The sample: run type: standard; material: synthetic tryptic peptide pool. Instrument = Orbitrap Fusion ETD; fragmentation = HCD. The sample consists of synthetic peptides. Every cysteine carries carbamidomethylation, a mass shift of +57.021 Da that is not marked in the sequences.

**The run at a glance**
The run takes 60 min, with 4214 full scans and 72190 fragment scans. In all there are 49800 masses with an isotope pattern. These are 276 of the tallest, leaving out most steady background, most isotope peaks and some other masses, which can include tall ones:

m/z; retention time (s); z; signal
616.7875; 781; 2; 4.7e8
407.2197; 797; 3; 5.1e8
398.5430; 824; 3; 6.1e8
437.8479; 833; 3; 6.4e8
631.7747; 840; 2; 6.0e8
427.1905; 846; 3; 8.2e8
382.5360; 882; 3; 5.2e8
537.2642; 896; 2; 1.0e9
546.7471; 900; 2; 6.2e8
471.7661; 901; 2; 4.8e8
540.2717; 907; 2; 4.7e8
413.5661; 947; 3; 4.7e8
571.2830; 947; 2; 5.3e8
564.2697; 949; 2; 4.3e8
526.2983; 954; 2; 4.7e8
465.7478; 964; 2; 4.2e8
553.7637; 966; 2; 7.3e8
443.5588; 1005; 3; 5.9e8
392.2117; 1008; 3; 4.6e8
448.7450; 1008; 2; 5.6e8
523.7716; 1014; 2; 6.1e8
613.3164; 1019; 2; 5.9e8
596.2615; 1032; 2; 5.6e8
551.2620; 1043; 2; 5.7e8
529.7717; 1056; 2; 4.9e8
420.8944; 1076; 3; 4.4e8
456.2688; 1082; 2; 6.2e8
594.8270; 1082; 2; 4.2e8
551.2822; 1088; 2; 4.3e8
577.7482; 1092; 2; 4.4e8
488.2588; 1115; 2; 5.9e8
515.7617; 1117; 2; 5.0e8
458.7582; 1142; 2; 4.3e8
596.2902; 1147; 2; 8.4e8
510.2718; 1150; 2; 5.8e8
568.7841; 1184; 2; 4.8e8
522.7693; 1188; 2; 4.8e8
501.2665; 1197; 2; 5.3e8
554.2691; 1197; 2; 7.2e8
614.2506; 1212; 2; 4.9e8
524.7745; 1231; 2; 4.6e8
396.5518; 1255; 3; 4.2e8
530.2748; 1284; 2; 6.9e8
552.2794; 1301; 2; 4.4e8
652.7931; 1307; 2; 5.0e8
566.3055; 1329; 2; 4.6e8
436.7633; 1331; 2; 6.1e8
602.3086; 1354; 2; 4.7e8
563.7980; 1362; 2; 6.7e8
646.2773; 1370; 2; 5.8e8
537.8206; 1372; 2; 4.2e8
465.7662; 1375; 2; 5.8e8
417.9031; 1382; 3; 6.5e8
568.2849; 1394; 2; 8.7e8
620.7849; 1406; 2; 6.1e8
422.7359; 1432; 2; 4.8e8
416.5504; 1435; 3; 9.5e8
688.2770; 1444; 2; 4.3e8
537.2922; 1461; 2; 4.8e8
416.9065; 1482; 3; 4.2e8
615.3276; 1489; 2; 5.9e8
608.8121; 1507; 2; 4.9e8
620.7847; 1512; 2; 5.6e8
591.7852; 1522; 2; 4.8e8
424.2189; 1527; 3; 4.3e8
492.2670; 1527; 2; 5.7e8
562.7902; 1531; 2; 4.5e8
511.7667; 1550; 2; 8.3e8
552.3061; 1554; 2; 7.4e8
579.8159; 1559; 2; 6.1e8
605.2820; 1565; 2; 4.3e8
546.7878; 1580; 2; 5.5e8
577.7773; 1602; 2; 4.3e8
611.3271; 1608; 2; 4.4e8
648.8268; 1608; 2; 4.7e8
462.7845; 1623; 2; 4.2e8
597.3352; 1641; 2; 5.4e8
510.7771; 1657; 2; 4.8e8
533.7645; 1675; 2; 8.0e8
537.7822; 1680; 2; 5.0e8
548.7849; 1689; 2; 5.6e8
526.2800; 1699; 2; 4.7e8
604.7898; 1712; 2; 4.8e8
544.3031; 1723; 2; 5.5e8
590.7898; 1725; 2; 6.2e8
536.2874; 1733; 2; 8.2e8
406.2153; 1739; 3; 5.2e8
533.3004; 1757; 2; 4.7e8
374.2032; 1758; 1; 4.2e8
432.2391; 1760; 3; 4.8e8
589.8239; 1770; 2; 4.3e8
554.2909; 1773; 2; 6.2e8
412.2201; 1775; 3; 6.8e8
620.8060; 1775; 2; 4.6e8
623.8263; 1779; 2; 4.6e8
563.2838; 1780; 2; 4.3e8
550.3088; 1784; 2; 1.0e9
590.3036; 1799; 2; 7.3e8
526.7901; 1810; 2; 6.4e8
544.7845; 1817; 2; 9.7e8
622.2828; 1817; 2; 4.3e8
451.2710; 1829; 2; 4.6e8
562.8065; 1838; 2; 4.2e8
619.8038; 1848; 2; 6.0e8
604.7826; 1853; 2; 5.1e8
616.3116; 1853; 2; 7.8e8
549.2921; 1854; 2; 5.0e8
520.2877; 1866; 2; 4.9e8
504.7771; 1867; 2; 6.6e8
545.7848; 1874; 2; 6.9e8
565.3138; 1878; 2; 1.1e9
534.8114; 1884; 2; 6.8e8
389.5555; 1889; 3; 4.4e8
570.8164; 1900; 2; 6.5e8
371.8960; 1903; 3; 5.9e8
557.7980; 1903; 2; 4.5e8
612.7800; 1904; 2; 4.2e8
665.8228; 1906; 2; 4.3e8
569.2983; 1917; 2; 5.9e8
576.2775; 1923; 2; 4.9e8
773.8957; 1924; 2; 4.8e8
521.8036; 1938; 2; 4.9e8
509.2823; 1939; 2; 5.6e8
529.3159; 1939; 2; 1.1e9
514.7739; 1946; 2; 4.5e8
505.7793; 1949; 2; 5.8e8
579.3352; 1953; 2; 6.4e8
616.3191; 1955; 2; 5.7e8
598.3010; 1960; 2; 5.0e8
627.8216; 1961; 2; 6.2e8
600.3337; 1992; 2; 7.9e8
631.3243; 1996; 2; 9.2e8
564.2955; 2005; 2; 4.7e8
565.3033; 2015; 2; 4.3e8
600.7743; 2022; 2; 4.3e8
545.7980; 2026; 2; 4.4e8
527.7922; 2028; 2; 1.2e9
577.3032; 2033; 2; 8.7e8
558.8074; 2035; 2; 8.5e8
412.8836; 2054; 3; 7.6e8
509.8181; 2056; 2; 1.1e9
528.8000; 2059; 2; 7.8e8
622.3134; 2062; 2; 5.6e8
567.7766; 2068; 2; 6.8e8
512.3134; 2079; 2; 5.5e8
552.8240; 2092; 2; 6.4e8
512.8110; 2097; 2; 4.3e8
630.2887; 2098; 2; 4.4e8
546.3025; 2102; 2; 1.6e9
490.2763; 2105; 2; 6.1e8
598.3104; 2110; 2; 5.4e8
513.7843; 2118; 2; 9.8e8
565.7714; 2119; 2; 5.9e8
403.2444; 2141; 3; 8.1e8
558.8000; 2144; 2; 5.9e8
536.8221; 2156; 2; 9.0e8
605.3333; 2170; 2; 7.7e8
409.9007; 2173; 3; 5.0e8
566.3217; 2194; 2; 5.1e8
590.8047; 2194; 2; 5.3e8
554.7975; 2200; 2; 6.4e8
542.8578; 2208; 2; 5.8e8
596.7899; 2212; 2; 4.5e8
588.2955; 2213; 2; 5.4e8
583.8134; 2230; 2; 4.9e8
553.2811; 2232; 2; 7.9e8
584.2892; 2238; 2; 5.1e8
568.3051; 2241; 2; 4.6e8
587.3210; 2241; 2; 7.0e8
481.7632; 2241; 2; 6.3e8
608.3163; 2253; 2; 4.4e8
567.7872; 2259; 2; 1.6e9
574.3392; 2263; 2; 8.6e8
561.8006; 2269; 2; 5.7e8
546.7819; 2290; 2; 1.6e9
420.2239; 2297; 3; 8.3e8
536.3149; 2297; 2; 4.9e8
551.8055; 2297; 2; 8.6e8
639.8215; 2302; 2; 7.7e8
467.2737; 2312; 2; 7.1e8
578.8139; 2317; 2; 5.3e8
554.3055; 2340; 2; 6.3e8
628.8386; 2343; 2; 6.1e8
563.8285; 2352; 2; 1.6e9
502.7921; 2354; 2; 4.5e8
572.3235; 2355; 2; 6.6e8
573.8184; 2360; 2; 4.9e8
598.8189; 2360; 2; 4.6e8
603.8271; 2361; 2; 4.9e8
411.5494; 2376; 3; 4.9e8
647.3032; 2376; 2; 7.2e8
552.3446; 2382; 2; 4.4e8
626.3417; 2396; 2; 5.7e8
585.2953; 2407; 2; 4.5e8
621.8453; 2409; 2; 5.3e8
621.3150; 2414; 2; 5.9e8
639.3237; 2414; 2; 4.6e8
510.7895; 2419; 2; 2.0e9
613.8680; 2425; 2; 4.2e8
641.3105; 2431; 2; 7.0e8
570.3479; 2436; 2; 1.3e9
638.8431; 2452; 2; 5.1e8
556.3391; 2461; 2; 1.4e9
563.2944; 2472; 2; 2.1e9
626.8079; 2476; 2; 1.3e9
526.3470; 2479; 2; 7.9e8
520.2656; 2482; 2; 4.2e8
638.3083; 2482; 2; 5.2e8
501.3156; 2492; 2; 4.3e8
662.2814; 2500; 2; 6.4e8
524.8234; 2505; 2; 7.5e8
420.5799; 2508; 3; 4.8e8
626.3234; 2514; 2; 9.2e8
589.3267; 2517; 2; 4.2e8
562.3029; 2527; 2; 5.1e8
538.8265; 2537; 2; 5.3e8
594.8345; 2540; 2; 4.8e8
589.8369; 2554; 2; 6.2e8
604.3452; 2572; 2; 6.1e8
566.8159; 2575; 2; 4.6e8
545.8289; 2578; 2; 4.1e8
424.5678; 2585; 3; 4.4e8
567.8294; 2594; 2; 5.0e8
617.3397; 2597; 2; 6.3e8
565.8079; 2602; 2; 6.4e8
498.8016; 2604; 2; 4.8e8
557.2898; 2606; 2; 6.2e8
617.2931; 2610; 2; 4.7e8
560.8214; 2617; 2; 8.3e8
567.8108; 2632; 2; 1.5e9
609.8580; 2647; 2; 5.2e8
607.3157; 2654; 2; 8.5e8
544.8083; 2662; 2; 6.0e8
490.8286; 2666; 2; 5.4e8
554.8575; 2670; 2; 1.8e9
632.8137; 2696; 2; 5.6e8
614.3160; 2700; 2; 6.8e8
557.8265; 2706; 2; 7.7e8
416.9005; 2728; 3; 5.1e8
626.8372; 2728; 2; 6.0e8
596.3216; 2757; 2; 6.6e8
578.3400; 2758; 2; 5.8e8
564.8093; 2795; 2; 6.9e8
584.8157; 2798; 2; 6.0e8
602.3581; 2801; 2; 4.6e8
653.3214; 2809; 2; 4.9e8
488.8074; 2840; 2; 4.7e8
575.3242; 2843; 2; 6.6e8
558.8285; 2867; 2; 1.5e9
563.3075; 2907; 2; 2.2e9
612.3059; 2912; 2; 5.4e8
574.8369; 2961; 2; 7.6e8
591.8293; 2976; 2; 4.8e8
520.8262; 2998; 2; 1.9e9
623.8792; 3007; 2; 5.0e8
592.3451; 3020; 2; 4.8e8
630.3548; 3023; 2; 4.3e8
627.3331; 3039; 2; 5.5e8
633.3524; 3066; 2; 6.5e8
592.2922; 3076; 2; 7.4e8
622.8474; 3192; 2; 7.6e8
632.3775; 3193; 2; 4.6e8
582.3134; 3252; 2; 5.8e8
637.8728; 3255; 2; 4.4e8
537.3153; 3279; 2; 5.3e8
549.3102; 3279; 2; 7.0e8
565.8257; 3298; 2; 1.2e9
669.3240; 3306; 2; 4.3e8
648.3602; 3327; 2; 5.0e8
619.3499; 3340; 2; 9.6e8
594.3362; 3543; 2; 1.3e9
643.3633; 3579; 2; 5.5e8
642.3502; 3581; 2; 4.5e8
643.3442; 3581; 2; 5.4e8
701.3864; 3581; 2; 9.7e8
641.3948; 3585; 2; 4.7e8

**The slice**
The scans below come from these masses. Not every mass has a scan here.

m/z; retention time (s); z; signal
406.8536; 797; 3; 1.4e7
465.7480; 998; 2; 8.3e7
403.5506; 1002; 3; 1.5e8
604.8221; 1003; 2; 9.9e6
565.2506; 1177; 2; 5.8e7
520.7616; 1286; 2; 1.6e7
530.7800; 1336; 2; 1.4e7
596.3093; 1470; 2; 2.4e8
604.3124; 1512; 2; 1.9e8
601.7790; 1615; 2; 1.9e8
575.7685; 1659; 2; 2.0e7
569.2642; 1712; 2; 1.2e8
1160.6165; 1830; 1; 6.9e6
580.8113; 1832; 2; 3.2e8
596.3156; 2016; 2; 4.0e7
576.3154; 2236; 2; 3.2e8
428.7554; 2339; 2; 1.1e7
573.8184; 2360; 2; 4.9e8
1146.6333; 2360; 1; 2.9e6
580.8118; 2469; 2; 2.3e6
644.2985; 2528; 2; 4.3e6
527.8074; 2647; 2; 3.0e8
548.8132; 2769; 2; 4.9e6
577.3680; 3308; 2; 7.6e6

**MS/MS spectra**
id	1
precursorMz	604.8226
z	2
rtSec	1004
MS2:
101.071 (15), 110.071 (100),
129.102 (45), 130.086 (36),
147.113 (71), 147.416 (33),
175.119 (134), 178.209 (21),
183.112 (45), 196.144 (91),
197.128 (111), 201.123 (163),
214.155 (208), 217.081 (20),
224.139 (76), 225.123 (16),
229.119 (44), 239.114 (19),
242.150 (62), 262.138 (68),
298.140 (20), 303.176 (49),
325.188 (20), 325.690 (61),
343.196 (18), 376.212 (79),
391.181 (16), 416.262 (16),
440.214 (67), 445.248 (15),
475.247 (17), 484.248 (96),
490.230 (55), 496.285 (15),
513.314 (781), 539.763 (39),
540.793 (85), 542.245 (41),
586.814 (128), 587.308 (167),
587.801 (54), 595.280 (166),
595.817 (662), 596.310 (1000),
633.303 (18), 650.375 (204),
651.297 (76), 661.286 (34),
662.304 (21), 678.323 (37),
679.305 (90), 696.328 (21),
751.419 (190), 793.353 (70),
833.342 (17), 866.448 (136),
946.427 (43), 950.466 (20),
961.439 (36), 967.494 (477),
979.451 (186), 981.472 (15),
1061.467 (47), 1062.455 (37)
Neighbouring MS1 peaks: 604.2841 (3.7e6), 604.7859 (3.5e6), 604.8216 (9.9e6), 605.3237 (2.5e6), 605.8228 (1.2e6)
Labelled peaks:
175.119 → y1 +R
303.176 → y2 +Q
416.262 → y3 +I
513.314 → y4 +P
650.375 → y5 +H
325.690 → y5(2+)
751.419 → y6 +T
376.212 → y6(2+)
866.448 → y7 +D
967.494 → y8 +T
484.248 → y8(2+)
540.793 → y9(2+) +L
242.150 → b2 +QL
343.196 → b3 +T
696.328 → b6 +DTH
496.285 → y4-NH3
950.466 → y8-NH3
475.247 → y8-H2O(2+)
224.139 → b2-H2O
225.123 → b2-NH3
325.188 → b3-H2O
440.214 → b4-H2O
542.245 → b5-NH3
678.323 → b6-H2O
679.305 → b6-NH3
101.071 → a1
214.155 → a2
595.817 → precursor-H2O(2+)
596.310 → precursor-NH3(2+)
217.081 → internal-TD
239.114 → internal-TH
110.071 → immonium H
Call: QLTDTHPIQR (confidence 99%)
Likely co-fragmented peptide: EVSVMRDEDK (2+), giving y1 147.113, b2 229.119, y2 262.138, y3 391.181, y5 662.304, y6 793.353, b8 946.427, y8 979.451, b9 1061.467

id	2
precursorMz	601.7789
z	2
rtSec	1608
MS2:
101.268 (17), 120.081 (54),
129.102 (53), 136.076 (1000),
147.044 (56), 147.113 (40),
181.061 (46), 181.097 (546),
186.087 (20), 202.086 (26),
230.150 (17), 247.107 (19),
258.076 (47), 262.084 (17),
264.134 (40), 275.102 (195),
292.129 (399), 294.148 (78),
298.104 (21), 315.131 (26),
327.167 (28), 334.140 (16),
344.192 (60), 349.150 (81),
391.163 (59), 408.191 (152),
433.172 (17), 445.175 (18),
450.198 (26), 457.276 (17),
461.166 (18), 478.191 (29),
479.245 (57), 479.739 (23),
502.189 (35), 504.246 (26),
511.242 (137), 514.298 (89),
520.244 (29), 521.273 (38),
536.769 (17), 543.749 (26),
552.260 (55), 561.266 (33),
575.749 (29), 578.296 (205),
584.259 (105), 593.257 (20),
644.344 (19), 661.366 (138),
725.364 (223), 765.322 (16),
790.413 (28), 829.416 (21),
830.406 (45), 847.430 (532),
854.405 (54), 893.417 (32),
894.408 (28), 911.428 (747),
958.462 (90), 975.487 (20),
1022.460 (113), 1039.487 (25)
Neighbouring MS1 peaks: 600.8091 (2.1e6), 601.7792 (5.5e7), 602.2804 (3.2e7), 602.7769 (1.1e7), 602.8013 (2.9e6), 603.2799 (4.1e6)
Labelled peaks:
147.113 → y1 +K
294.148 → y2 +M(+15.99)
408.191 → y3 +N
521.273 → y4 +L
578.296 → y5 +G
725.364 → y6 +F
854.405 → y7 +E
911.428 → y8 +G
1039.487 → y9 +Q
520.244 → y9(2+)
292.129 → b2 +YQ
349.150 → b3 +G
478.191 → b4 +E
129.102 → y1-H2O
230.150 → y2-CH4SO
344.192 → y3-CH4SO
391.163 → y3-NH3
457.276 → y4-CH4SO
504.246 → y4-NH3
514.298 → y5-CH4SO
561.266 → y5-NH3
661.366 → y6-CH4SO
790.413 → y7-CH4SO
847.430 → y8-CH4SO
893.417 → y8-H2O
894.408 → y8-NH3
975.487 → y9-CH4SO
1022.460 → y9-NH3
511.242 → y9-H2O(2+)
275.102 → b2-NH3
461.166 → b4-NH3
264.134 → a2
450.198 → a4
186.087 → internal-QG
262.084 → internal-NM(+15.99)
315.131 → internal-QGE
334.140 → internal-GEF
120.081 → immonium F
136.076 → immonium Y
Call: YQGEFGLNM(+15.99)K (confidence 99%)

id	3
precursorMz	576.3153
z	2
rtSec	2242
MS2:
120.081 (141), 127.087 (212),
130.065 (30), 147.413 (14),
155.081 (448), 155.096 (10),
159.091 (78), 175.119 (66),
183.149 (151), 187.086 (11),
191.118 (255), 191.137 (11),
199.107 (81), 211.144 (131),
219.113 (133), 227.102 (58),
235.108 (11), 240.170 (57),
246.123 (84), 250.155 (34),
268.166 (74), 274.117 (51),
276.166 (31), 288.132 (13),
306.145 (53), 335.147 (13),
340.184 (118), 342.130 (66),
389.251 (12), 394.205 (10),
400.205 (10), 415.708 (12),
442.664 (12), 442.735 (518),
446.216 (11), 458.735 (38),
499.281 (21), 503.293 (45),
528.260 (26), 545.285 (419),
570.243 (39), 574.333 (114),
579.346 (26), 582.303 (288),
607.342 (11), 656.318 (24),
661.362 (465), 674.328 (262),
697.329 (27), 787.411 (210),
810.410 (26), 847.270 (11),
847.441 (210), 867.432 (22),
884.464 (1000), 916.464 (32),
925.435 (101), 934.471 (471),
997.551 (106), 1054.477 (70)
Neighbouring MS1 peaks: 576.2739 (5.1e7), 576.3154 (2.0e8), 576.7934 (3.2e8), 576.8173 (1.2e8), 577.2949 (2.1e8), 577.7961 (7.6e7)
Labelled peaks:
175.119 → y1 +R
335.147 → y2 +C
545.285 → y4 +PI
674.328 → y5 +E
787.411 → y6 +L
394.205 → y6(2+)
884.464 → y7 +P
442.735 → y7(2+)
997.551 → y8 +L
499.281 → y8(2+)
155.081 → b2 +GP
268.166 → b3 +L
607.342 → b6 +PLE
528.260 → y4-NH3
656.318 → y5-H2O
867.432 → y7-NH3
250.155 → b3-H2O
127.087 → a2
240.170 → a3
579.346 → a6
183.149 → internal-PL-CO
199.107 → internal-EP-CO
211.144 → internal-PL
227.102 → internal-EP
246.123 → internal-IC-CO
274.117 → internal-IC
340.184 → internal-PLE
Call: GPLPLEPICR (confidence 99%)
Likely co-fragmented peptide: AFSWSANLTR (2+), giving b2 219.113, y2 276.166, b3 306.145, y3 389.251, y4 503.293, y5 574.333, y6 661.362, y7 847.441, y8 934.471

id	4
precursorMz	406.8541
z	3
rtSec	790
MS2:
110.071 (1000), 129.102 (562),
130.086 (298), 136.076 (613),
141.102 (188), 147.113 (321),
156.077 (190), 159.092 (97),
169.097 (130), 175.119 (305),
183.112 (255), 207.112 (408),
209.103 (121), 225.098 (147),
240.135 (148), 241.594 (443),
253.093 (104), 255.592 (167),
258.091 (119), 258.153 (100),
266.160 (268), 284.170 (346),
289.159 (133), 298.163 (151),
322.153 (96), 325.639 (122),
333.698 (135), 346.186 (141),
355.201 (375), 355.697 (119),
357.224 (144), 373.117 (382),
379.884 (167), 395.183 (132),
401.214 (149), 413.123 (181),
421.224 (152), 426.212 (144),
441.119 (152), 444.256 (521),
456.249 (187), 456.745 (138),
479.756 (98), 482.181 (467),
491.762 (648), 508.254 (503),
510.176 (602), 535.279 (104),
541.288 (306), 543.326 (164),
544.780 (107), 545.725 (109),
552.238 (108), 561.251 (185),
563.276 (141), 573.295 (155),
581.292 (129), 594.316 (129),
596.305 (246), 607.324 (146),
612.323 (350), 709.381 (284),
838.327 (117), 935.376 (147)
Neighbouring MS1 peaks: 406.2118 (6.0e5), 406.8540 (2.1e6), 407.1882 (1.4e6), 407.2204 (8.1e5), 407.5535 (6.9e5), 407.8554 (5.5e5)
Labelled peaks:
147.113 → y1 +K
284.170 → y2 +H
541.288 → y4 +WA
612.323 → y5 +A
709.381 → y6 +P
561.251 → y9(2+) +CDH
258.091 → b2 +PC
373.117 → b3 +D
510.176 → b4 +H
255.592 → b4(2+)
935.376 → b8
129.102 → y1-H2O
130.086 → y1-NH3
266.160 → y2-H2O
552.238 → y9-H2O(2+)
482.181 → a4
395.183 → internal-WAH
413.123 → internal-CDH
426.212 → internal-PAWA
563.276 → internal-PAWAH
110.071 → immonium H
159.092 → immonium W
Call: PCDHPAWAHK (confidence 99%)

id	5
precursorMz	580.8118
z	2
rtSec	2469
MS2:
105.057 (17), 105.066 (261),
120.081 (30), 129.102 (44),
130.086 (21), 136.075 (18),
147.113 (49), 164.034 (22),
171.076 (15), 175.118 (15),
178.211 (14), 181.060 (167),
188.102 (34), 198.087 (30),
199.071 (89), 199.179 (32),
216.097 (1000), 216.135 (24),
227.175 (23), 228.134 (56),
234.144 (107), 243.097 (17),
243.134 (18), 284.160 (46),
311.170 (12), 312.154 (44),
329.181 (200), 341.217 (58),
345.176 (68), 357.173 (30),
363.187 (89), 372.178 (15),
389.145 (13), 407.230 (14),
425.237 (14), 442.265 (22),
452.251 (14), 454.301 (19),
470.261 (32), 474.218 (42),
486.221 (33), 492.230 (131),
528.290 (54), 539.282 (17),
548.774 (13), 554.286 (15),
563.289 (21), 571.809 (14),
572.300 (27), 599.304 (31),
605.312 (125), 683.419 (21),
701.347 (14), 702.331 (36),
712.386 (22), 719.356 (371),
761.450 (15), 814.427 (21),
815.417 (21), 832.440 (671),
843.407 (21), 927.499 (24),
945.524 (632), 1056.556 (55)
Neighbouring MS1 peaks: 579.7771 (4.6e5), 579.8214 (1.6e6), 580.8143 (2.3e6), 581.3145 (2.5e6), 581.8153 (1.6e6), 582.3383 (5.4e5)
Labelled peaks:
147.113 → y1 +K
234.144 → y2 +S
363.187 → y3 +E
492.230 → y4 +E
605.312 → y5 +L
719.356 → y6 +N
832.440 → y7 +L
945.524 → y8 +I
216.097 → b2 +SQ
329.181 → b3 +I
442.265 → b4 +L
129.102 → y1-H2O
130.086 → y1-NH3
216.135 → y2-H2O
345.176 → y3-H2O
474.218 → y4-H2O
701.347 → y6-H2O
702.331 → y6-NH3
814.427 → y7-H2O
815.417 → y7-NH3
1056.556 → y9-NH3
528.290 → y9-H2O(2+)
198.087 → b2-H2O
199.071 → b2-NH3
311.170 → b3-H2O
312.154 → b3-NH3
425.237 → b4-NH3
539.282 → b5-NH3
188.102 → a2
571.809 → precursor-H2O(2+)
572.300 → precursor-NH3(2+)
199.179 → internal-IL-CO
227.175 → internal-IL
228.134 → internal-LN
243.134 → internal-LE
341.217 → internal-ILN
357.173 → internal-NLE
372.178 → internal-LEE
454.301 → internal-ILNL
470.261 → internal-LNLE
486.221 → internal-NLEE
Call: SQILNLEESK (confidence 99%)

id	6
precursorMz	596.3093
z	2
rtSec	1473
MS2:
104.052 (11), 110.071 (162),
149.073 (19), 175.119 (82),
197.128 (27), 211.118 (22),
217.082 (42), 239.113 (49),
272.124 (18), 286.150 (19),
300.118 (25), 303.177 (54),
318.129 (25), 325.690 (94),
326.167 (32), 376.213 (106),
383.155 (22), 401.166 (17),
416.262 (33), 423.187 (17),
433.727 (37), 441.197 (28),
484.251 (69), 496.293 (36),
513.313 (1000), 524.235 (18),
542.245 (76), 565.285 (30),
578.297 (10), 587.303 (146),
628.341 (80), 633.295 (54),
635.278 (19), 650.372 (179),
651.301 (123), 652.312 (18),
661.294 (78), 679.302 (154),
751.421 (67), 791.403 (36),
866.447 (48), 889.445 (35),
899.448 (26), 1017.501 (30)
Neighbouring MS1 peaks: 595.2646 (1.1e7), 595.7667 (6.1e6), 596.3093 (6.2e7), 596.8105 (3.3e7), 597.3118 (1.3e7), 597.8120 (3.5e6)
Against scan 1, the neutral mass is about 17.03 Da lighter. The peaks in common include scan 1's y3, y4, y5, y5(2+), y6, y6(2+), y7 and y8(2+). Moved by the same mass: that scan's b3 to 326.167, b6 to 679.302.
Labelled peaks:
175.119 → y1 +R
303.177 → y2 +Q
416.262 → y3 +I
513.313 → y4 +P
650.372 → y5 +H
325.690 → y5(2+)
751.421 → y6 +T
376.213 → y6(2+)
866.447 → y7 +D
433.727 → y7(2+)
484.251 → y8(2+) +T
326.167 → b3 +(-17.03)-QLT
441.197 → b4 +D
542.245 → b5 +T
679.302 → b6 +H
889.445 → b8 +PI
1017.501 → b9 +Q
286.150 → y2-NH3
423.187 → b4-H2O
524.235 → b5-H2O
661.294 → b6-H2O
197.128 → a2
651.301 → a6
587.303 → precursor-H2O(2+)
211.118 → internal-TH-CO
217.082 → internal-TD
239.113 → internal-TH
300.118 → internal-TDT-H2O
318.129 → internal-TDT
110.071 → immonium H
652.312 → a6 M+1
Call: (-17.03)-QLTDTHPIQR (confidence 99%)

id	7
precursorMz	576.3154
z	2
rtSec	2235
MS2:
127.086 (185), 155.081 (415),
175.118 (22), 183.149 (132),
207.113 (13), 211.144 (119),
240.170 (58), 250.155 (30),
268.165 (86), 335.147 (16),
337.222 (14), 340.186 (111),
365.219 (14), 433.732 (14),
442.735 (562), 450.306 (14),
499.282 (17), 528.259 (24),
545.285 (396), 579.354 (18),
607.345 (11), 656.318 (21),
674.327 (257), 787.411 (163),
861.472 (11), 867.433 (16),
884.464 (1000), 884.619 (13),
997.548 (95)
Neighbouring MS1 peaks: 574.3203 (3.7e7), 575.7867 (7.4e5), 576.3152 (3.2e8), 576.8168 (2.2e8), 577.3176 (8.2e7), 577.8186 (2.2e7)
Same precursor as scan 3 and at about the same time. Recurring here: scan 3's y2, y4, y5, y6, y7, y7(2+), y8 and y8(2+).
Labelled peaks:
175.118 → y1 +R
335.147 → y2 +C
545.285 → y4 +PI
674.327 → y5 +E
787.411 → y6 +L
884.464 → y7 +P
442.735 → y7(2+)
997.548 → y8 +L
499.282 → y8(2+)
155.081 → b2 +GP
268.165 → b3 +L
365.219 → b4 +P
607.345 → b6 +LE
528.259 → y4-NH3
656.318 → y5-H2O
867.433 → y7-NH3
433.732 → y7-H2O(2+)
250.155 → b3-H2O
127.086 → a2
240.170 → a3
337.222 → a4
579.354 → a6
183.149 → internal-PL-CO
211.144 → internal-PL
340.186 → internal-PLE
Call: GPLPLEPICR (confidence 99%)

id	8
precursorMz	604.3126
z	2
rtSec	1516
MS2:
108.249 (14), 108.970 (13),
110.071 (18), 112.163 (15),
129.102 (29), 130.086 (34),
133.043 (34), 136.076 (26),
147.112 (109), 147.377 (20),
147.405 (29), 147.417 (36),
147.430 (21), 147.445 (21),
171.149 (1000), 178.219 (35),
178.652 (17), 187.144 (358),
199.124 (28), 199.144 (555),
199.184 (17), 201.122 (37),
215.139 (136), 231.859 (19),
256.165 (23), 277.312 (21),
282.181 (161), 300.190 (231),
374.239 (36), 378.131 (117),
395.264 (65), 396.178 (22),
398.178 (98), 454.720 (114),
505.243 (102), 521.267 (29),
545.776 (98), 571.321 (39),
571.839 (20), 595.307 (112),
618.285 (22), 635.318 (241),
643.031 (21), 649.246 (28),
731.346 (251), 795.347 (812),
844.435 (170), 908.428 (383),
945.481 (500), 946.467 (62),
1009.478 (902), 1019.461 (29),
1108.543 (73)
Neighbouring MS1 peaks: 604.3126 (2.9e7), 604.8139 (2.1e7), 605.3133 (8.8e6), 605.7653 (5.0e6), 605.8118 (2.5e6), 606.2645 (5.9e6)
Labelled peaks:
147.112 → y1 +K
374.239 → y3 +NI
635.318 → y5 +NM(+15.99)
795.347 → y6 +C
398.178 → y6(2+)
908.428 → y7 +L
454.720 → y7(2+)
1009.478 → y8 +T
505.243 → y8(2+)
1108.543 → y9 +V
199.144 → b2 +VV
300.190 → b3 +T
129.102 → y1-H2O
130.086 → y1-NH3
571.321 → y5-CH4SO
618.285 → y5-NH3
731.346 → y6-CH4SO
844.435 → y7-CH4SO
945.481 → y8-CH4SO
545.776 → y9-H2O(2+)
282.181 → b3-H2O
395.264 → b4-H2O
171.149 → a2
595.307 → precursor-H2O(2+)
187.144 → internal-TL-CO
201.122 → internal-VT
215.139 → internal-TL
133.043 → immonium C(cam)
Call: VVTLCNM(+15.99)NIK (confidence 99%)

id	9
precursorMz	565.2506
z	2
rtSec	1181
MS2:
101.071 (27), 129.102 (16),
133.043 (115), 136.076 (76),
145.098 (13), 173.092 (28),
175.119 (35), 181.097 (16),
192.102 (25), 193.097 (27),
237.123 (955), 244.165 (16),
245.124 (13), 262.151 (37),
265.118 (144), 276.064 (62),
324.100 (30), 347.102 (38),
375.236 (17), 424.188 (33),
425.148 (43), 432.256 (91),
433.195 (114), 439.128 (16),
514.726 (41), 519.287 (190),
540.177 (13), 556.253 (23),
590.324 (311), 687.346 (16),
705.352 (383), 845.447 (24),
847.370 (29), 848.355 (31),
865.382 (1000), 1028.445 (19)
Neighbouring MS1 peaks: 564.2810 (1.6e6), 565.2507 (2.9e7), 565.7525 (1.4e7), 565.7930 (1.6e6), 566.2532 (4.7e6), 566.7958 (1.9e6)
Labelled peaks:
175.119 → y1 +R
262.151 → y2 +S
375.236 → y3 +L
432.256 → y4 +G
519.287 → y5 +S
590.324 → y6 +A
705.352 → y7 +D
865.382 → y8 +C
433.195 → y8(2+)
1028.445 → y9 +Y
514.726 → y9(2+)
265.118 → b2 +TY
425.148 → b3 +C
540.177 → b4 +D
245.124 → y2-NH3
687.346 → y7-H2O
847.370 → y8-H2O
848.355 → y8-NH3
424.188 → y8-H2O(2+)
237.123 → a2
276.064 → internal-CD
324.100 → internal-YC
347.102 → internal-CDA
439.128 → internal-YCD
133.043 → immonium C(cam)
136.076 → immonium Y
Call: TYCDASGLSR (confidence 99%)

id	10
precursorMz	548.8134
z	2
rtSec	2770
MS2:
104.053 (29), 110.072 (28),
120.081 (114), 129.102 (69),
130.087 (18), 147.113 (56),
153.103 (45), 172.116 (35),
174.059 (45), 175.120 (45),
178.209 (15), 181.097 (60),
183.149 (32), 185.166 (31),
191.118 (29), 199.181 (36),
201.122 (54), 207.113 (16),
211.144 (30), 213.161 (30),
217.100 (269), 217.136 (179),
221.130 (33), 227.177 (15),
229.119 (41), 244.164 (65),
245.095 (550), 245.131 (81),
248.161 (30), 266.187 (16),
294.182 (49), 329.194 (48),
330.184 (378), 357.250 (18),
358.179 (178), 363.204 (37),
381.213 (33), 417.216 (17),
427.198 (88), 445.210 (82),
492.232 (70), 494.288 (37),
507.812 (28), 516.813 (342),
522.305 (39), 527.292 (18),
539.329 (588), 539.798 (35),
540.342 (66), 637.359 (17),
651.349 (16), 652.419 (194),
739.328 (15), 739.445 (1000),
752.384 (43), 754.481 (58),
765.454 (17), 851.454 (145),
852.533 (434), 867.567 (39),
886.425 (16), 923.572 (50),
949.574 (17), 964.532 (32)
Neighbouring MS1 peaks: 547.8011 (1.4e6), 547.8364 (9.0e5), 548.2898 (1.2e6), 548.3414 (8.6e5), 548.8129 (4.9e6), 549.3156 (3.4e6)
Labelled peaks:
175.120 → y1 +R
329.194 → y3 +GP
539.329 → y5 +PL
652.419 → y6 +L
739.445 → y7 +S
852.533 → y8 +L
923.572 → y9 +A
174.059 → b1 +(+42.01)-M
245.095 → b2 +A
358.179 → b3 +L
445.210 → b4 +S
522.305 → y5-NH3
427.198 → b4-H2O
217.100 → a2
330.184 → a3
417.216 → a4
539.798 → precursor-H2O(2+)
183.149 → internal-LP-CO
201.122 → internal-LS
211.144 → internal-LP
104.053 → immonium M
540.342 → y5 M+1
Call: (+42.01)-MALSLPLGPR (confidence 99%)

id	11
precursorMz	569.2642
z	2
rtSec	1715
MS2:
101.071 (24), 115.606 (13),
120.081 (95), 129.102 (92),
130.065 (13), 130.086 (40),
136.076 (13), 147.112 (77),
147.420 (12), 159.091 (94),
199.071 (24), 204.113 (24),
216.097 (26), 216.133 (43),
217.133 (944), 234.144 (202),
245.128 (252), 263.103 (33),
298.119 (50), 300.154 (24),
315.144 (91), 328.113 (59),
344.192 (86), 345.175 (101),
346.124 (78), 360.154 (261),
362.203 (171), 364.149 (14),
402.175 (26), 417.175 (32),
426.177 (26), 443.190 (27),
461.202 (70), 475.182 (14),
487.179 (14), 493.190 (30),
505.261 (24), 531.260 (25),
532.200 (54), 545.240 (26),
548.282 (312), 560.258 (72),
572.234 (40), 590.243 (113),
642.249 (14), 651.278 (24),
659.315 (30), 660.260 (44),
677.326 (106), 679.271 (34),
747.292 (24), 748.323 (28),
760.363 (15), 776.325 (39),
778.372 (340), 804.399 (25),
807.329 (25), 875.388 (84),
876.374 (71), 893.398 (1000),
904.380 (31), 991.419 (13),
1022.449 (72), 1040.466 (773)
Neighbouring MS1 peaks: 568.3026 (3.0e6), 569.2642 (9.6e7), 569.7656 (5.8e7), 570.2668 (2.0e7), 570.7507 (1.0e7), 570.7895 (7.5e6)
Labelled peaks:
147.112 → y1 +K
234.144 → y2 +S
362.203 → y3 +Q
548.282 → y4 +W
677.326 → y5 +E
778.372 → y6 +T
893.398 → y7 +D
1040.466 → y8 +F
245.128 → b2 +PF
360.154 → b3 +D
461.202 → b4 +T
590.243 → b5 +E
776.325 → b6 +W
904.380 → b7 +Q
991.419 → b8 +S
129.102 → y1-H2O
130.086 → y1-NH3
216.133 → y2-H2O
344.192 → y3-H2O
345.175 → y3-NH3
531.260 → y4-NH3
659.315 → y5-H2O
760.363 → y6-H2O
875.388 → y7-H2O
876.374 → y7-NH3
1022.449 → y8-H2O
443.190 → b4-H2O
572.234 → b5-H2O
217.133 → a2
748.323 → a6
560.258 → precursor-H2O(2+)
216.097 → internal-QS
263.103 → internal-FD
315.144 → internal-WQ
328.113 → internal-DTE-H2O
346.124 → internal-DTE
364.149 → internal-FDT
402.175 → internal-WQS
417.175 → internal-TEW
493.190 → internal-FDTE
532.200 → internal-DTEW
545.240 → internal-TEWQ
101.071 → immonium Q
120.081 → immonium F
159.091 → immonium W
Call: PFDTEWQSK (confidence 99%)

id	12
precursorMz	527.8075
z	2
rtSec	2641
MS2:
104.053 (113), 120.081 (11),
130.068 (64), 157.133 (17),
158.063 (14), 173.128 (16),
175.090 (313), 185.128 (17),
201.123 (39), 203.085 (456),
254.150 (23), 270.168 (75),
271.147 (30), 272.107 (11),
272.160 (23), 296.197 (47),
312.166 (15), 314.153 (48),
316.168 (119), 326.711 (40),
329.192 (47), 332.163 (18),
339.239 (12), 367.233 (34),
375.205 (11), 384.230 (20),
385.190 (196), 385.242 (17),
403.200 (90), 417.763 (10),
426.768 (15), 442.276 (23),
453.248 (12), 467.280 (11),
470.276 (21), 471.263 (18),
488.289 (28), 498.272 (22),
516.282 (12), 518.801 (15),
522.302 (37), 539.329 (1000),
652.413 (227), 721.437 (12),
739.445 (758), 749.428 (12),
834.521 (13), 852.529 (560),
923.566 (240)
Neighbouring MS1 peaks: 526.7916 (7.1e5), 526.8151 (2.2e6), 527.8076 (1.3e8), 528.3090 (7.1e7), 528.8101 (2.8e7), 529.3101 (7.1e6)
Relative to scan 10, the neutral mass is about 42.01 Da lighter. Shared peaks include that scan's y3, y5, y6, y7, y8 and y9. Moved by the same mass: scan 10's b2 to 203.085, b3 to 316.168, b4 to 403.200.
Labelled peaks:
329.192 → y3 +GPR
442.276 → y4 +L
539.329 → y5 +P
270.168 → y5(2+)
652.413 → y6 +L
326.711 → y6(2+)
739.445 → y7 +S
852.529 → y8 +L
426.768 → y8(2+)
923.566 → y9 +A
203.085 → b2 +MA
316.168 → b3 +L
403.200 → b4 +S
516.282 → b5 +L
312.166 → y3-NH3
522.302 → y5-NH3
721.437 → y7-H2O
834.521 → y8-H2O
417.763 → y8-H2O(2+)
385.190 → b4-H2O
498.272 → b5-H2O
175.090 → a2
375.205 → a4
488.289 → a5
518.801 → precursor-H2O(2+)
157.133 → internal-AL-CO
173.128 → internal-LS-CO
185.128 → internal-AL
201.123 → internal-LS
254.150 → internal-ALS-H2O
272.160 → internal-ALS
385.242 → internal-ALSL
104.053 → immonium M
Call: MALSLPLGPR (confidence 99%)

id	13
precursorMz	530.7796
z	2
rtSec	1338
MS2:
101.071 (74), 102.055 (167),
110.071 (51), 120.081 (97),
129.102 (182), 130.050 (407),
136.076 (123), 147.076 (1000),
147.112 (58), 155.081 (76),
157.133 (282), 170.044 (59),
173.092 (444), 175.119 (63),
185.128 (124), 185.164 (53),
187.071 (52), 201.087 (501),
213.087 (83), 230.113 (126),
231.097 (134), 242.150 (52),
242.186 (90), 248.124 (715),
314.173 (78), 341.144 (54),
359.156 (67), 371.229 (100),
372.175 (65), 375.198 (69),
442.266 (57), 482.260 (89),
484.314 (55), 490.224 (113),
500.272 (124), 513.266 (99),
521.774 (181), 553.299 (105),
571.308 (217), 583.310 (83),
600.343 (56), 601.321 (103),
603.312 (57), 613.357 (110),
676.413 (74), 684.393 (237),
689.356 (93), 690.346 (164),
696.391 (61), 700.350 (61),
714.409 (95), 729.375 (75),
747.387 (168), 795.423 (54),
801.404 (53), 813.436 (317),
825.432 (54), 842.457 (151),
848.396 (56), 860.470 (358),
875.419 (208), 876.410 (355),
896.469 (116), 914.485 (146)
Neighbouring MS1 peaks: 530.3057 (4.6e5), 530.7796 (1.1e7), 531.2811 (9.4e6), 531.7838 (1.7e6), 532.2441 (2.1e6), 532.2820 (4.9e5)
Labelled peaks:
147.076 → y1 +Q
248.124 → y2 +T
747.387 → y6
860.470 → y7 +L
201.087 → b2 +AE
314.173 → b3 +L
442.266 → b4 +K
571.308 → b5 +E
684.393 → b6 +I
813.436 → b7 +E
914.485 → b8 +T
130.050 → y1-NH3
230.113 → y2-H2O
231.097 → y2-NH3
359.156 → y3-H2O
729.375 → y6-H2O
842.457 → y7-H2O
553.299 → b5-H2O
795.423 → b7-H2O
896.469 → b8-H2O
173.092 → a2
521.774 → precursor-H2O(2+)
242.186 → internal-LK
371.229 → internal-ELK
372.175 → internal-EIE
484.314 → internal-LKEI
500.272 → internal-ELKE
101.071 → immonium Q
102.055 → immonium E
Call: AELKEIETQ (confidence 99%)

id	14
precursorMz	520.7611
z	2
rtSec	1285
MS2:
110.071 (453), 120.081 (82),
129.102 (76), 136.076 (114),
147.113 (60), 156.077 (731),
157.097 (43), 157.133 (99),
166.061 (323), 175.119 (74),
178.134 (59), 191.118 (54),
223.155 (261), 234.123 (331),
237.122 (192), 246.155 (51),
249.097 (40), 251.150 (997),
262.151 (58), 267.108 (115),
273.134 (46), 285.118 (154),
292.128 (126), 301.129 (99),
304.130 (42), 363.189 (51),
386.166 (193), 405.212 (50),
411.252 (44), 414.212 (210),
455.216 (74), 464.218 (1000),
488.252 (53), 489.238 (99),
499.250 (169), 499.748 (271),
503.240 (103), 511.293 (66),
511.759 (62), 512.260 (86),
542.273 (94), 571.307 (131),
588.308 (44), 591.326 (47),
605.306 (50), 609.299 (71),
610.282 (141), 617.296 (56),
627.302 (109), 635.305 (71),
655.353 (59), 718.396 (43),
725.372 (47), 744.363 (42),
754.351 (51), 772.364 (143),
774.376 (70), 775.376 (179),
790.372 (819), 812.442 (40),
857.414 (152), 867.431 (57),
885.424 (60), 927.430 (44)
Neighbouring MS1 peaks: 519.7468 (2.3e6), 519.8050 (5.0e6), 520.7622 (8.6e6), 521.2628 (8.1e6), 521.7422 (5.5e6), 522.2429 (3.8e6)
Labelled peaks:
156.077 → y1 +H
285.118 → y2 +E
386.166 → y3 +T
499.250 → y4 +L
627.302 → y5 +Q
790.372 → y6 +Y
927.430 → y7 +H
464.218 → y7(2+)
251.150 → b2 +LH
414.212 → b3 +Y
542.273 → b4 +Q
655.353 → b5 +L
267.108 → y2-H2O
609.299 → y5-H2O
610.282 → y5-NH3
772.364 → y6-H2O
455.216 → y7-H2O(2+)
867.431 → b7-H2O
223.155 → a2
511.759 → precursor-H2O(2+)
273.134 → internal-HY-CO
292.128 → internal-YQ
301.129 → internal-HY
405.212 → internal-YQL
110.071 → immonium H
136.076 → immonium Y
Call: LHYQLTEH (confidence 99%)

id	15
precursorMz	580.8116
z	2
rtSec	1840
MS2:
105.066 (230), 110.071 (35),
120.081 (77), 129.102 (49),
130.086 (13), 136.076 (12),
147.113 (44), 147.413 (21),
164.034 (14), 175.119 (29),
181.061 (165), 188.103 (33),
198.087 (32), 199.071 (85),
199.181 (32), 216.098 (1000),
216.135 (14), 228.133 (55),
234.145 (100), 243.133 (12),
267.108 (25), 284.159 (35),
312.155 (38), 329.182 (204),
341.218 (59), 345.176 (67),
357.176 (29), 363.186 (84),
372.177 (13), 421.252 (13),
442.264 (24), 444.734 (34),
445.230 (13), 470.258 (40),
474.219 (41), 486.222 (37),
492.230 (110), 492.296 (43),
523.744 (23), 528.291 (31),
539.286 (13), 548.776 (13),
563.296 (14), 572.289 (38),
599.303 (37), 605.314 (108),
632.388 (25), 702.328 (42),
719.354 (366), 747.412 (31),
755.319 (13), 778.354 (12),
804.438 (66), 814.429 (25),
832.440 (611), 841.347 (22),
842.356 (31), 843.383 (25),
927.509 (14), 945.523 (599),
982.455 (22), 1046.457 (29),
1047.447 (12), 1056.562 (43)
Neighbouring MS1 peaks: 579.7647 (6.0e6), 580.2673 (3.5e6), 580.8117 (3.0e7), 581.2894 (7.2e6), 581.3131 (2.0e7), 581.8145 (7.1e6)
Same precursor as scan 5, but 10 min earlier. Shared peaks include scan 5's y1, y2, y3, y4, y5, y6, y7 and y8.
Labelled peaks:
147.113 → y1 +K
234.145 → y2 +S
363.186 → y3 +E
492.230 → y4 +E
605.314 → y5 +L
719.354 → y6 +N
832.440 → y7 +L
945.523 → y8 +I
216.098 → b2 +SQ
329.182 → b3 +I
442.264 → b4 +L
129.102 → y1-H2O
130.086 → y1-NH3
216.135 → y2-H2O
345.176 → y3-H2O
474.219 → y4-H2O
702.328 → y6-NH3
814.429 → y7-H2O
1056.562 → y9-NH3
528.291 → y9-H2O(2+)
198.087 → b2-H2O
199.071 → b2-NH3
312.155 → b3-NH3
539.286 → b5-NH3
188.103 → a2
228.133 → internal-LN
243.133 → internal-LE
341.218 → internal-ILN
357.176 → internal-NLE
372.177 → internal-LEE
470.258 → internal-LNLE
486.222 → internal-NLEE
Call: SQILNLEESK (confidence 99%)

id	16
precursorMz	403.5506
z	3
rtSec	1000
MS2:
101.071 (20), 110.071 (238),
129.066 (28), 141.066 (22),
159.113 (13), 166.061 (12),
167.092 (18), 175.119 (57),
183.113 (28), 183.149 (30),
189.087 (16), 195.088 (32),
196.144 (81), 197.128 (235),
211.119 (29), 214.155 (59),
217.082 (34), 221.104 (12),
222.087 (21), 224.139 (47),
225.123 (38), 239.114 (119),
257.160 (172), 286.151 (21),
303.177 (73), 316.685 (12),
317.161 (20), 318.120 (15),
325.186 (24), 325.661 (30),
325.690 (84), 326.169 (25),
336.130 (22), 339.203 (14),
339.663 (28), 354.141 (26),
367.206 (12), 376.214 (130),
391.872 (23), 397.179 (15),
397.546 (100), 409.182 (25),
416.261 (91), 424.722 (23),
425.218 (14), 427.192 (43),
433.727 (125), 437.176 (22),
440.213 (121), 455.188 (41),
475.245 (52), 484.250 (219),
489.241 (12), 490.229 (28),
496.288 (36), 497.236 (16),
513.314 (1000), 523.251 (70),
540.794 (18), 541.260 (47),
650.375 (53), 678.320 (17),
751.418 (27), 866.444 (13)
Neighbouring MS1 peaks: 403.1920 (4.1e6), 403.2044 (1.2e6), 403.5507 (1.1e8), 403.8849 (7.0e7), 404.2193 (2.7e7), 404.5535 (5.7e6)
Same neutral mass as scan 1, at another charge and at about the same time. The peaks in common include scan 1's y4, y5, y5(2+), y6, y6(2+), y7, y8(2+) and y9(2+).
Labelled peaks:
175.119 → y1 +R
303.177 → y2 +Q
416.261 → y3 +I
513.314 → y4 +P
257.160 → y4(2+)
650.375 → y5 +H
325.690 → y5(2+)
751.418 → y6 +T
376.214 → y6(2+)
866.444 → y7 +D
433.727 → y7(2+)
484.250 → y8(2+) +T
540.794 → y9(2+) +L
286.151 → y2-NH3
496.288 → y4-NH3
367.206 → y6-H2O(2+)
424.722 → y7-H2O(2+)
425.218 → y7-NH3(2+)
475.245 → y8-H2O(2+)
224.139 → b2-H2O
225.123 → b2-NH3
325.186 → b3-H2O
326.169 → b3-NH3
440.213 → b4-H2O
541.260 → b5-H2O
678.320 → b6-H2O
339.663 → b6-H2O(2+)
101.071 → a1
214.155 → a2
397.546 → precursor-H2O(3+)
189.087 → internal-TD-CO
211.119 → internal-TH-CO
217.082 → internal-TD
221.104 → internal-TH-H2O
239.114 → internal-TH
336.130 → internal-DTH-H2O
339.203 → internal-PIQ
354.141 → internal-DTH
455.188 → internal-TDTH
110.071 → immonium H
Call: QLTDTHPIQR (confidence 99%)

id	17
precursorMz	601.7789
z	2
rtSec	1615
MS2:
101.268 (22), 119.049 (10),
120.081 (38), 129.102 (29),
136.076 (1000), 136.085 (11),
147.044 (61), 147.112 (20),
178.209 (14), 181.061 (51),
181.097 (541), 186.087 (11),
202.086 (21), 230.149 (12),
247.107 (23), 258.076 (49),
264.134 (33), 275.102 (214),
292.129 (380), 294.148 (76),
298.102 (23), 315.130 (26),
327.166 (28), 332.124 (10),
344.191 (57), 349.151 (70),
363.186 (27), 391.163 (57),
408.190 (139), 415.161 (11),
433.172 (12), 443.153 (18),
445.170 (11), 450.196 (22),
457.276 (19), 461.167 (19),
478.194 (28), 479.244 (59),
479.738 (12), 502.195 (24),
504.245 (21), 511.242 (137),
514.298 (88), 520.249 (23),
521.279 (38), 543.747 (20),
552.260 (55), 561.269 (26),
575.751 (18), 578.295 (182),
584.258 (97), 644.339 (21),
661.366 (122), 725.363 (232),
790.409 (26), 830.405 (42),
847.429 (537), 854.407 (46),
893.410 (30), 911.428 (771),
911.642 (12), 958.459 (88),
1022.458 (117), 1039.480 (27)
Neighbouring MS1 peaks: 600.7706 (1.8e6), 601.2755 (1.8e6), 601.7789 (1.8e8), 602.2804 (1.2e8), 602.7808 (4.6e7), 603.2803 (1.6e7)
Same precursor as scan 2 and at about the same time. Recurring here: scan 2's y3, y4, y5, y6, y7, y8, y9 and y9(2+).
Labelled peaks:
147.112 → y1 +K
294.148 → y2 +M(+15.99)
408.190 → y3 +N
521.279 → y4 +L
578.295 → y5 +G
725.363 → y6 +F
363.186 → y6(2+)
854.407 → y7 +E
911.428 → y8 +G
1039.480 → y9 +Q
520.249 → y9(2+)
292.129 → b2 +YQ
349.151 → b3 +G
478.194 → b4 +E
129.102 → y1-H2O
230.149 → y2-CH4SO
344.191 → y3-CH4SO
391.163 → y3-NH3
457.276 → y4-CH4SO
504.245 → y4-NH3
514.298 → y5-CH4SO
561.269 → y5-NH3
661.366 → y6-CH4SO
790.409 → y7-CH4SO
847.429 → y8-CH4SO
893.410 → y8-H2O
1022.458 → y9-NH3
511.242 → y9-H2O(2+)
275.102 → b2-NH3
332.124 → b3-NH3
461.167 → b4-NH3
264.134 → a2
450.196 → a4
186.087 → internal-QG
315.130 → internal-QGE
120.081 → immonium F
136.076 → immonium Y
Call: YQGEFGLNM(+15.99)K (confidence 99%)

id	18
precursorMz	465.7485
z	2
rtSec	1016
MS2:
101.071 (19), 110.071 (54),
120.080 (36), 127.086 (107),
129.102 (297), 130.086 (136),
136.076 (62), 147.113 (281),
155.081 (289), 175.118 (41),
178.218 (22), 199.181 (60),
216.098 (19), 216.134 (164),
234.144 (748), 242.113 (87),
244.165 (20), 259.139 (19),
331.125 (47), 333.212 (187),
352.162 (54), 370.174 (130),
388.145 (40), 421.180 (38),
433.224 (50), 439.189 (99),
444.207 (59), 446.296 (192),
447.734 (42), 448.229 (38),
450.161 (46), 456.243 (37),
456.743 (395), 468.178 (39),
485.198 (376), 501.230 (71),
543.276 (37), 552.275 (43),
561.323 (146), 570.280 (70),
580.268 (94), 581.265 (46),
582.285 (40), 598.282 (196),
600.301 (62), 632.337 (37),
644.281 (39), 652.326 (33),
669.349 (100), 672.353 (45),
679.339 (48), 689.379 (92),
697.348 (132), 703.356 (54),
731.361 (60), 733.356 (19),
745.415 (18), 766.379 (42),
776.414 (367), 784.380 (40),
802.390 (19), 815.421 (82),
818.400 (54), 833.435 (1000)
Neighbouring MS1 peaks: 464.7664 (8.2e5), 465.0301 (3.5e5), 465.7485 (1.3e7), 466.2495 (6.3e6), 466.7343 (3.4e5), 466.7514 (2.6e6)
Labelled peaks:
147.113 → y1 +K
234.144 → y2 +S
333.212 → y3 +V
446.296 → y4 +L
561.323 → y5 +D
689.379 → y6 +Q
776.414 → y7 +S
833.435 → y8 +G
155.081 → b2 +PG
242.113 → b3 +S
370.174 → b4 +Q
485.198 → b5 +D
598.282 → b6 +L
697.348 → b7 +V
784.380 → b8 +S
129.102 → y1-H2O
130.086 → y1-NH3
216.134 → y2-H2O
672.353 → y6-NH3
815.421 → y8-H2O
352.162 → b4-H2O
580.268 → b6-H2O
679.339 → b7-H2O
766.379 → b8-H2O
127.086 → a2
570.280 → a6
669.349 → a7
456.743 → precursor-H2O(2+)
216.098 → internal-SQ
331.125 → internal-SQD
388.145 → internal-GSQD
444.207 → internal-SQDL
456.243 → internal-QDLV
101.071 → immonium Q
581.265 → b6-H2O M+1
Call: PGSQDLVSK (confidence 99%)

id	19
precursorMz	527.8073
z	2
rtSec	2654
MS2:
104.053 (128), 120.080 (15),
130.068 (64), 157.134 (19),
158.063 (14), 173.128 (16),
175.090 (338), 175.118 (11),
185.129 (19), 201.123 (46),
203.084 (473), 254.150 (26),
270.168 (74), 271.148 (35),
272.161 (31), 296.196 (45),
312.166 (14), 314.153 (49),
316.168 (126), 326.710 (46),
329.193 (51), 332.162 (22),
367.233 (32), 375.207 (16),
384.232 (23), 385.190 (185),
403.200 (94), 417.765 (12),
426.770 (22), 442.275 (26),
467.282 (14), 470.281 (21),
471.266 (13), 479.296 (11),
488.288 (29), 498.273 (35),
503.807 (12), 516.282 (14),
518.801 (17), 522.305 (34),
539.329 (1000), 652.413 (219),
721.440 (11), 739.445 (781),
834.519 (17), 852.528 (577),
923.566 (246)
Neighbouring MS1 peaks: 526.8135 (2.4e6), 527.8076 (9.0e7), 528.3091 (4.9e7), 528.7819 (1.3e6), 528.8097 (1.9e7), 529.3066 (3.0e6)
The same precursor as scan 12 and at about the same time. Shared peaks include that scan's y5, y5(2+), y6, y6(2+), y7, y8, y8(2+) and y9.
Labelled peaks:
175.118 → y1 +R
329.193 → y3 +GP
442.275 → y4 +L
539.329 → y5 +P
270.168 → y5(2+)
652.413 → y6 +L
326.710 → y6(2+)
739.445 → y7 +S
852.528 → y8 +L
426.770 → y8(2+)
923.566 → y9 +A
203.084 → b2 +MA
316.168 → b3 +L
403.200 → b4 +S
516.282 → b5 +L
312.166 → y3-NH3
522.305 → y5-NH3
721.440 → y7-H2O
834.519 → y8-H2O
417.765 → y8-H2O(2+)
385.190 → b4-H2O
498.273 → b5-H2O
175.090 → a2
375.207 → a4
488.288 → a5
518.801 → precursor-H2O(2+)
157.134 → internal-AL-CO
173.128 → internal-LS-CO
185.129 → internal-AL
201.123 → internal-LS
254.150 → internal-ALS-H2O
272.161 → internal-ALS
104.053 → immonium M
Call: MALSLPLGPR (confidence 99%)

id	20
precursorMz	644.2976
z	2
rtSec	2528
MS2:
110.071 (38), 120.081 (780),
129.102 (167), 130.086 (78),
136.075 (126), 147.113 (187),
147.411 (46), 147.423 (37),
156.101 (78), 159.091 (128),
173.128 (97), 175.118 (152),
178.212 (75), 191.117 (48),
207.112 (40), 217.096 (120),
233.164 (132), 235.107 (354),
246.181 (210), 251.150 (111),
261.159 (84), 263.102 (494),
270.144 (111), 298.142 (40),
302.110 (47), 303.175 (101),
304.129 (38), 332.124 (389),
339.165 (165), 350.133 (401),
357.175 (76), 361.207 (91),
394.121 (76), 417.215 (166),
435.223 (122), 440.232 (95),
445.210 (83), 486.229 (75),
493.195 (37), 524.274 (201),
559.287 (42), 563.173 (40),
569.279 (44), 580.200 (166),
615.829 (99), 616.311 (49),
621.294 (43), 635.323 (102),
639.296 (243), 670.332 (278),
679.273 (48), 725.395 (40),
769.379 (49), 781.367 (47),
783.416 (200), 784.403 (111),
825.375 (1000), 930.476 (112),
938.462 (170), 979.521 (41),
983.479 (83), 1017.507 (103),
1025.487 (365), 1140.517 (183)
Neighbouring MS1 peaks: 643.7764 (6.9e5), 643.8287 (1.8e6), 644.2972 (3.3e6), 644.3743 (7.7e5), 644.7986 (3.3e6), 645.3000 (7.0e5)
Labelled peaks:
147.113 → y1 +K
246.181 → y2 +V
361.207 → y3 +D
524.274 → y4 +Y
639.296 → y5 +D
825.375 → y6 +W
938.462 → y7 +L
1025.487 → y8 +S
1140.517 → y9 +D
263.102 → b2 +FD
350.133 → b3 +S
129.102 → y1-H2O
130.086 → y1-NH3
332.124 → b3-H2O
445.210 → b4-H2O
235.107 → a2
302.110 → internal-WD
394.121 → internal-DYD
493.195 → internal-DYDV
580.200 → internal-WDYD
120.081 → immonium F
136.075 → immonium Y
159.091 → immonium W
Call: FDSLWDYDVK (confidence 99%)

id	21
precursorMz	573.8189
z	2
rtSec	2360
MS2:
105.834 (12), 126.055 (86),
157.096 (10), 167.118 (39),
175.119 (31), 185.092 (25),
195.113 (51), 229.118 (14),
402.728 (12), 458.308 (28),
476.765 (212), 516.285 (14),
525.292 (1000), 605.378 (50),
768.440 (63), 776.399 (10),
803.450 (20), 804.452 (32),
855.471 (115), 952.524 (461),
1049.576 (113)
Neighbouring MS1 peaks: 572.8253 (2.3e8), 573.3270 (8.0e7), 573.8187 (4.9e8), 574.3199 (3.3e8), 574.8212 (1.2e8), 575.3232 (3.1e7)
Labelled peaks:
175.119 → y1 +R
458.308 → y4 +AIV
605.378 → y5 +F
768.440 → y6 +Y
855.471 → y7 +S
952.524 → y8 +P
476.765 → y8(2+)
1049.576 → y9 +P
525.292 → y9(2+)
195.113 → b2 +PP
516.285 → y9-H2O(2+)
167.118 → a2
157.096 → internal-PS-CO
185.092 → internal-PS
Call: PPPSYFAIVR (confidence 99%)

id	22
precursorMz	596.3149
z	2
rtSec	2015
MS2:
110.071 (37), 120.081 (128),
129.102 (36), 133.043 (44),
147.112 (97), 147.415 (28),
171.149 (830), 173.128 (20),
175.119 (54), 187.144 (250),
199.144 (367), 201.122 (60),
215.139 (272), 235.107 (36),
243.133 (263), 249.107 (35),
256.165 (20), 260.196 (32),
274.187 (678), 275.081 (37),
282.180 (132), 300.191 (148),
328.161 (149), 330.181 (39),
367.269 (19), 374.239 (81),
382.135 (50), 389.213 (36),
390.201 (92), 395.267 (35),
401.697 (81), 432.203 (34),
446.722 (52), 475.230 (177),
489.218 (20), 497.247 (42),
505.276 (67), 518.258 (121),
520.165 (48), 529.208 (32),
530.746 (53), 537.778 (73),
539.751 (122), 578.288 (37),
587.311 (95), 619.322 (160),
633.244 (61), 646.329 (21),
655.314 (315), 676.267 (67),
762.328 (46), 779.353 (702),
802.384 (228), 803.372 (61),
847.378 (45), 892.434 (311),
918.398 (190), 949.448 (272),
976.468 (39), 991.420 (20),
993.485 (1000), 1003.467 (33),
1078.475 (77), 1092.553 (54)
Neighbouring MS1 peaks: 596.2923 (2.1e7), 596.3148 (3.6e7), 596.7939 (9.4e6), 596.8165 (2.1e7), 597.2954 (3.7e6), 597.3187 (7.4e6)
Compared with scan 8, this peptide measures about 16.00 Da lighter. Recurring here: that scan's b2, b3, y1 and y3. Shifted by that mass, divided by the ion's charge: scan 8's y5 to 619.322, y6 to 779.353, y7 to 892.434, y7(2+) to 446.722, y8 to 993.485.
Labelled peaks:
147.112 → y1 +K
260.196 → y2 +I
374.239 → y3 +N
505.276 → y4 +M
619.322 → y5 +N
779.353 → y6 +C
892.434 → y7 +L
446.722 → y7(2+)
993.485 → y8 +T
497.247 → y8(2+)
1092.553 → y9 +V
199.144 → b2 +VV
300.191 → b3 +T
129.102 → y1-H2O
762.328 → y6-NH3
537.778 → y9-H2O(2+)
282.180 → b3-H2O
395.267 → b4-H2O
171.149 → a2
587.311 → precursor-H2O(2+)
173.128 → internal-VT-CO
187.144 → internal-TL-CO
201.122 → internal-VT
215.139 → internal-TL
275.081 → internal-CN
489.218 → internal-TLCN
520.165 → internal-CNMN
133.043 → immonium C(cam)
Call: VVTLCNMNIK (confidence 99%)

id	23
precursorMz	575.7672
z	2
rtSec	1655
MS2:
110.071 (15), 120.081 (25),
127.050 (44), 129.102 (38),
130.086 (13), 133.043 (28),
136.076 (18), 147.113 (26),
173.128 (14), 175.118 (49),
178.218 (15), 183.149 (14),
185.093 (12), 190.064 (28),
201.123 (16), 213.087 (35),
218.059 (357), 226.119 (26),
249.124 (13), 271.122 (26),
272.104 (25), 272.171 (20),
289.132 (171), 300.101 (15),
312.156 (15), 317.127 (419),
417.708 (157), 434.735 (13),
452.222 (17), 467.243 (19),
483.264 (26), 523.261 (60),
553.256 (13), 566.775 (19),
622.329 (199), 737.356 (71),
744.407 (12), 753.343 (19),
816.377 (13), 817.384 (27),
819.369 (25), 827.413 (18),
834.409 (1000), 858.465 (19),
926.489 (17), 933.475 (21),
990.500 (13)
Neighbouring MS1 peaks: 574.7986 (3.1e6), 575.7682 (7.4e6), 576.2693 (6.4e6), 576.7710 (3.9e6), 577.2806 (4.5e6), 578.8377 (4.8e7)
Labelled peaks:
175.118 → y1 +R
452.222 → y3 +NY
523.261 → y4 +A
622.329 → y5 +V
737.356 → y6 +D
834.409 → y7 +P
417.708 → y7(2+)
933.475 → y8 +V
467.243 → y8(2+)
990.500 → y9 +G
218.059 → b2 +CG
317.127 → b3 +V
817.384 → y7-NH3
133.043 → a1
190.064 → a2
289.132 → a3
185.093 → internal-PD-CO
213.087 → internal-PD
312.156 → internal-VPD
136.076 → immonium Y
Call: CGVPDVANYR (confidence 99%)

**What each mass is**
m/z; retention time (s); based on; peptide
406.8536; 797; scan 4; PCDHPAWAHK
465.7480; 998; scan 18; PGSQDLVSK
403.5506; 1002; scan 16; QLTDTHPIQR
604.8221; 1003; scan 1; QLTDTHPIQR
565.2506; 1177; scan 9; TYCDASGLSR
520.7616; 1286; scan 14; LHYQLTEH
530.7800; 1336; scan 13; AELKEIETQ
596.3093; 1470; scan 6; (-17.03)-QLTDTHPIQR
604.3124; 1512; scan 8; VVTLCNM(+15.99)NIK
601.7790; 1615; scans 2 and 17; YQGEFGLNM(+15.99)K
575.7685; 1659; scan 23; CGVPDVANYR
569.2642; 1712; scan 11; PFDTEWQSK
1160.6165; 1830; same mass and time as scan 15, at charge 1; SQILNLEESK
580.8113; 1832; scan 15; SQILNLEESK
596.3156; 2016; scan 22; VVTLCNMNIK
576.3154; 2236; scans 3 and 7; GPLPLEPICR
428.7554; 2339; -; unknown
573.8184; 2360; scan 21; PPPSYFAIVR
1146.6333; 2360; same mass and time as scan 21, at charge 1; PPPSYFAIVR
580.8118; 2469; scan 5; SQILNLEESK
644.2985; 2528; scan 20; FDSLWDYDVK
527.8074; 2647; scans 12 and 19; MALSLPLGPR
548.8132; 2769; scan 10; (+42.01)-MALSLPLGPR
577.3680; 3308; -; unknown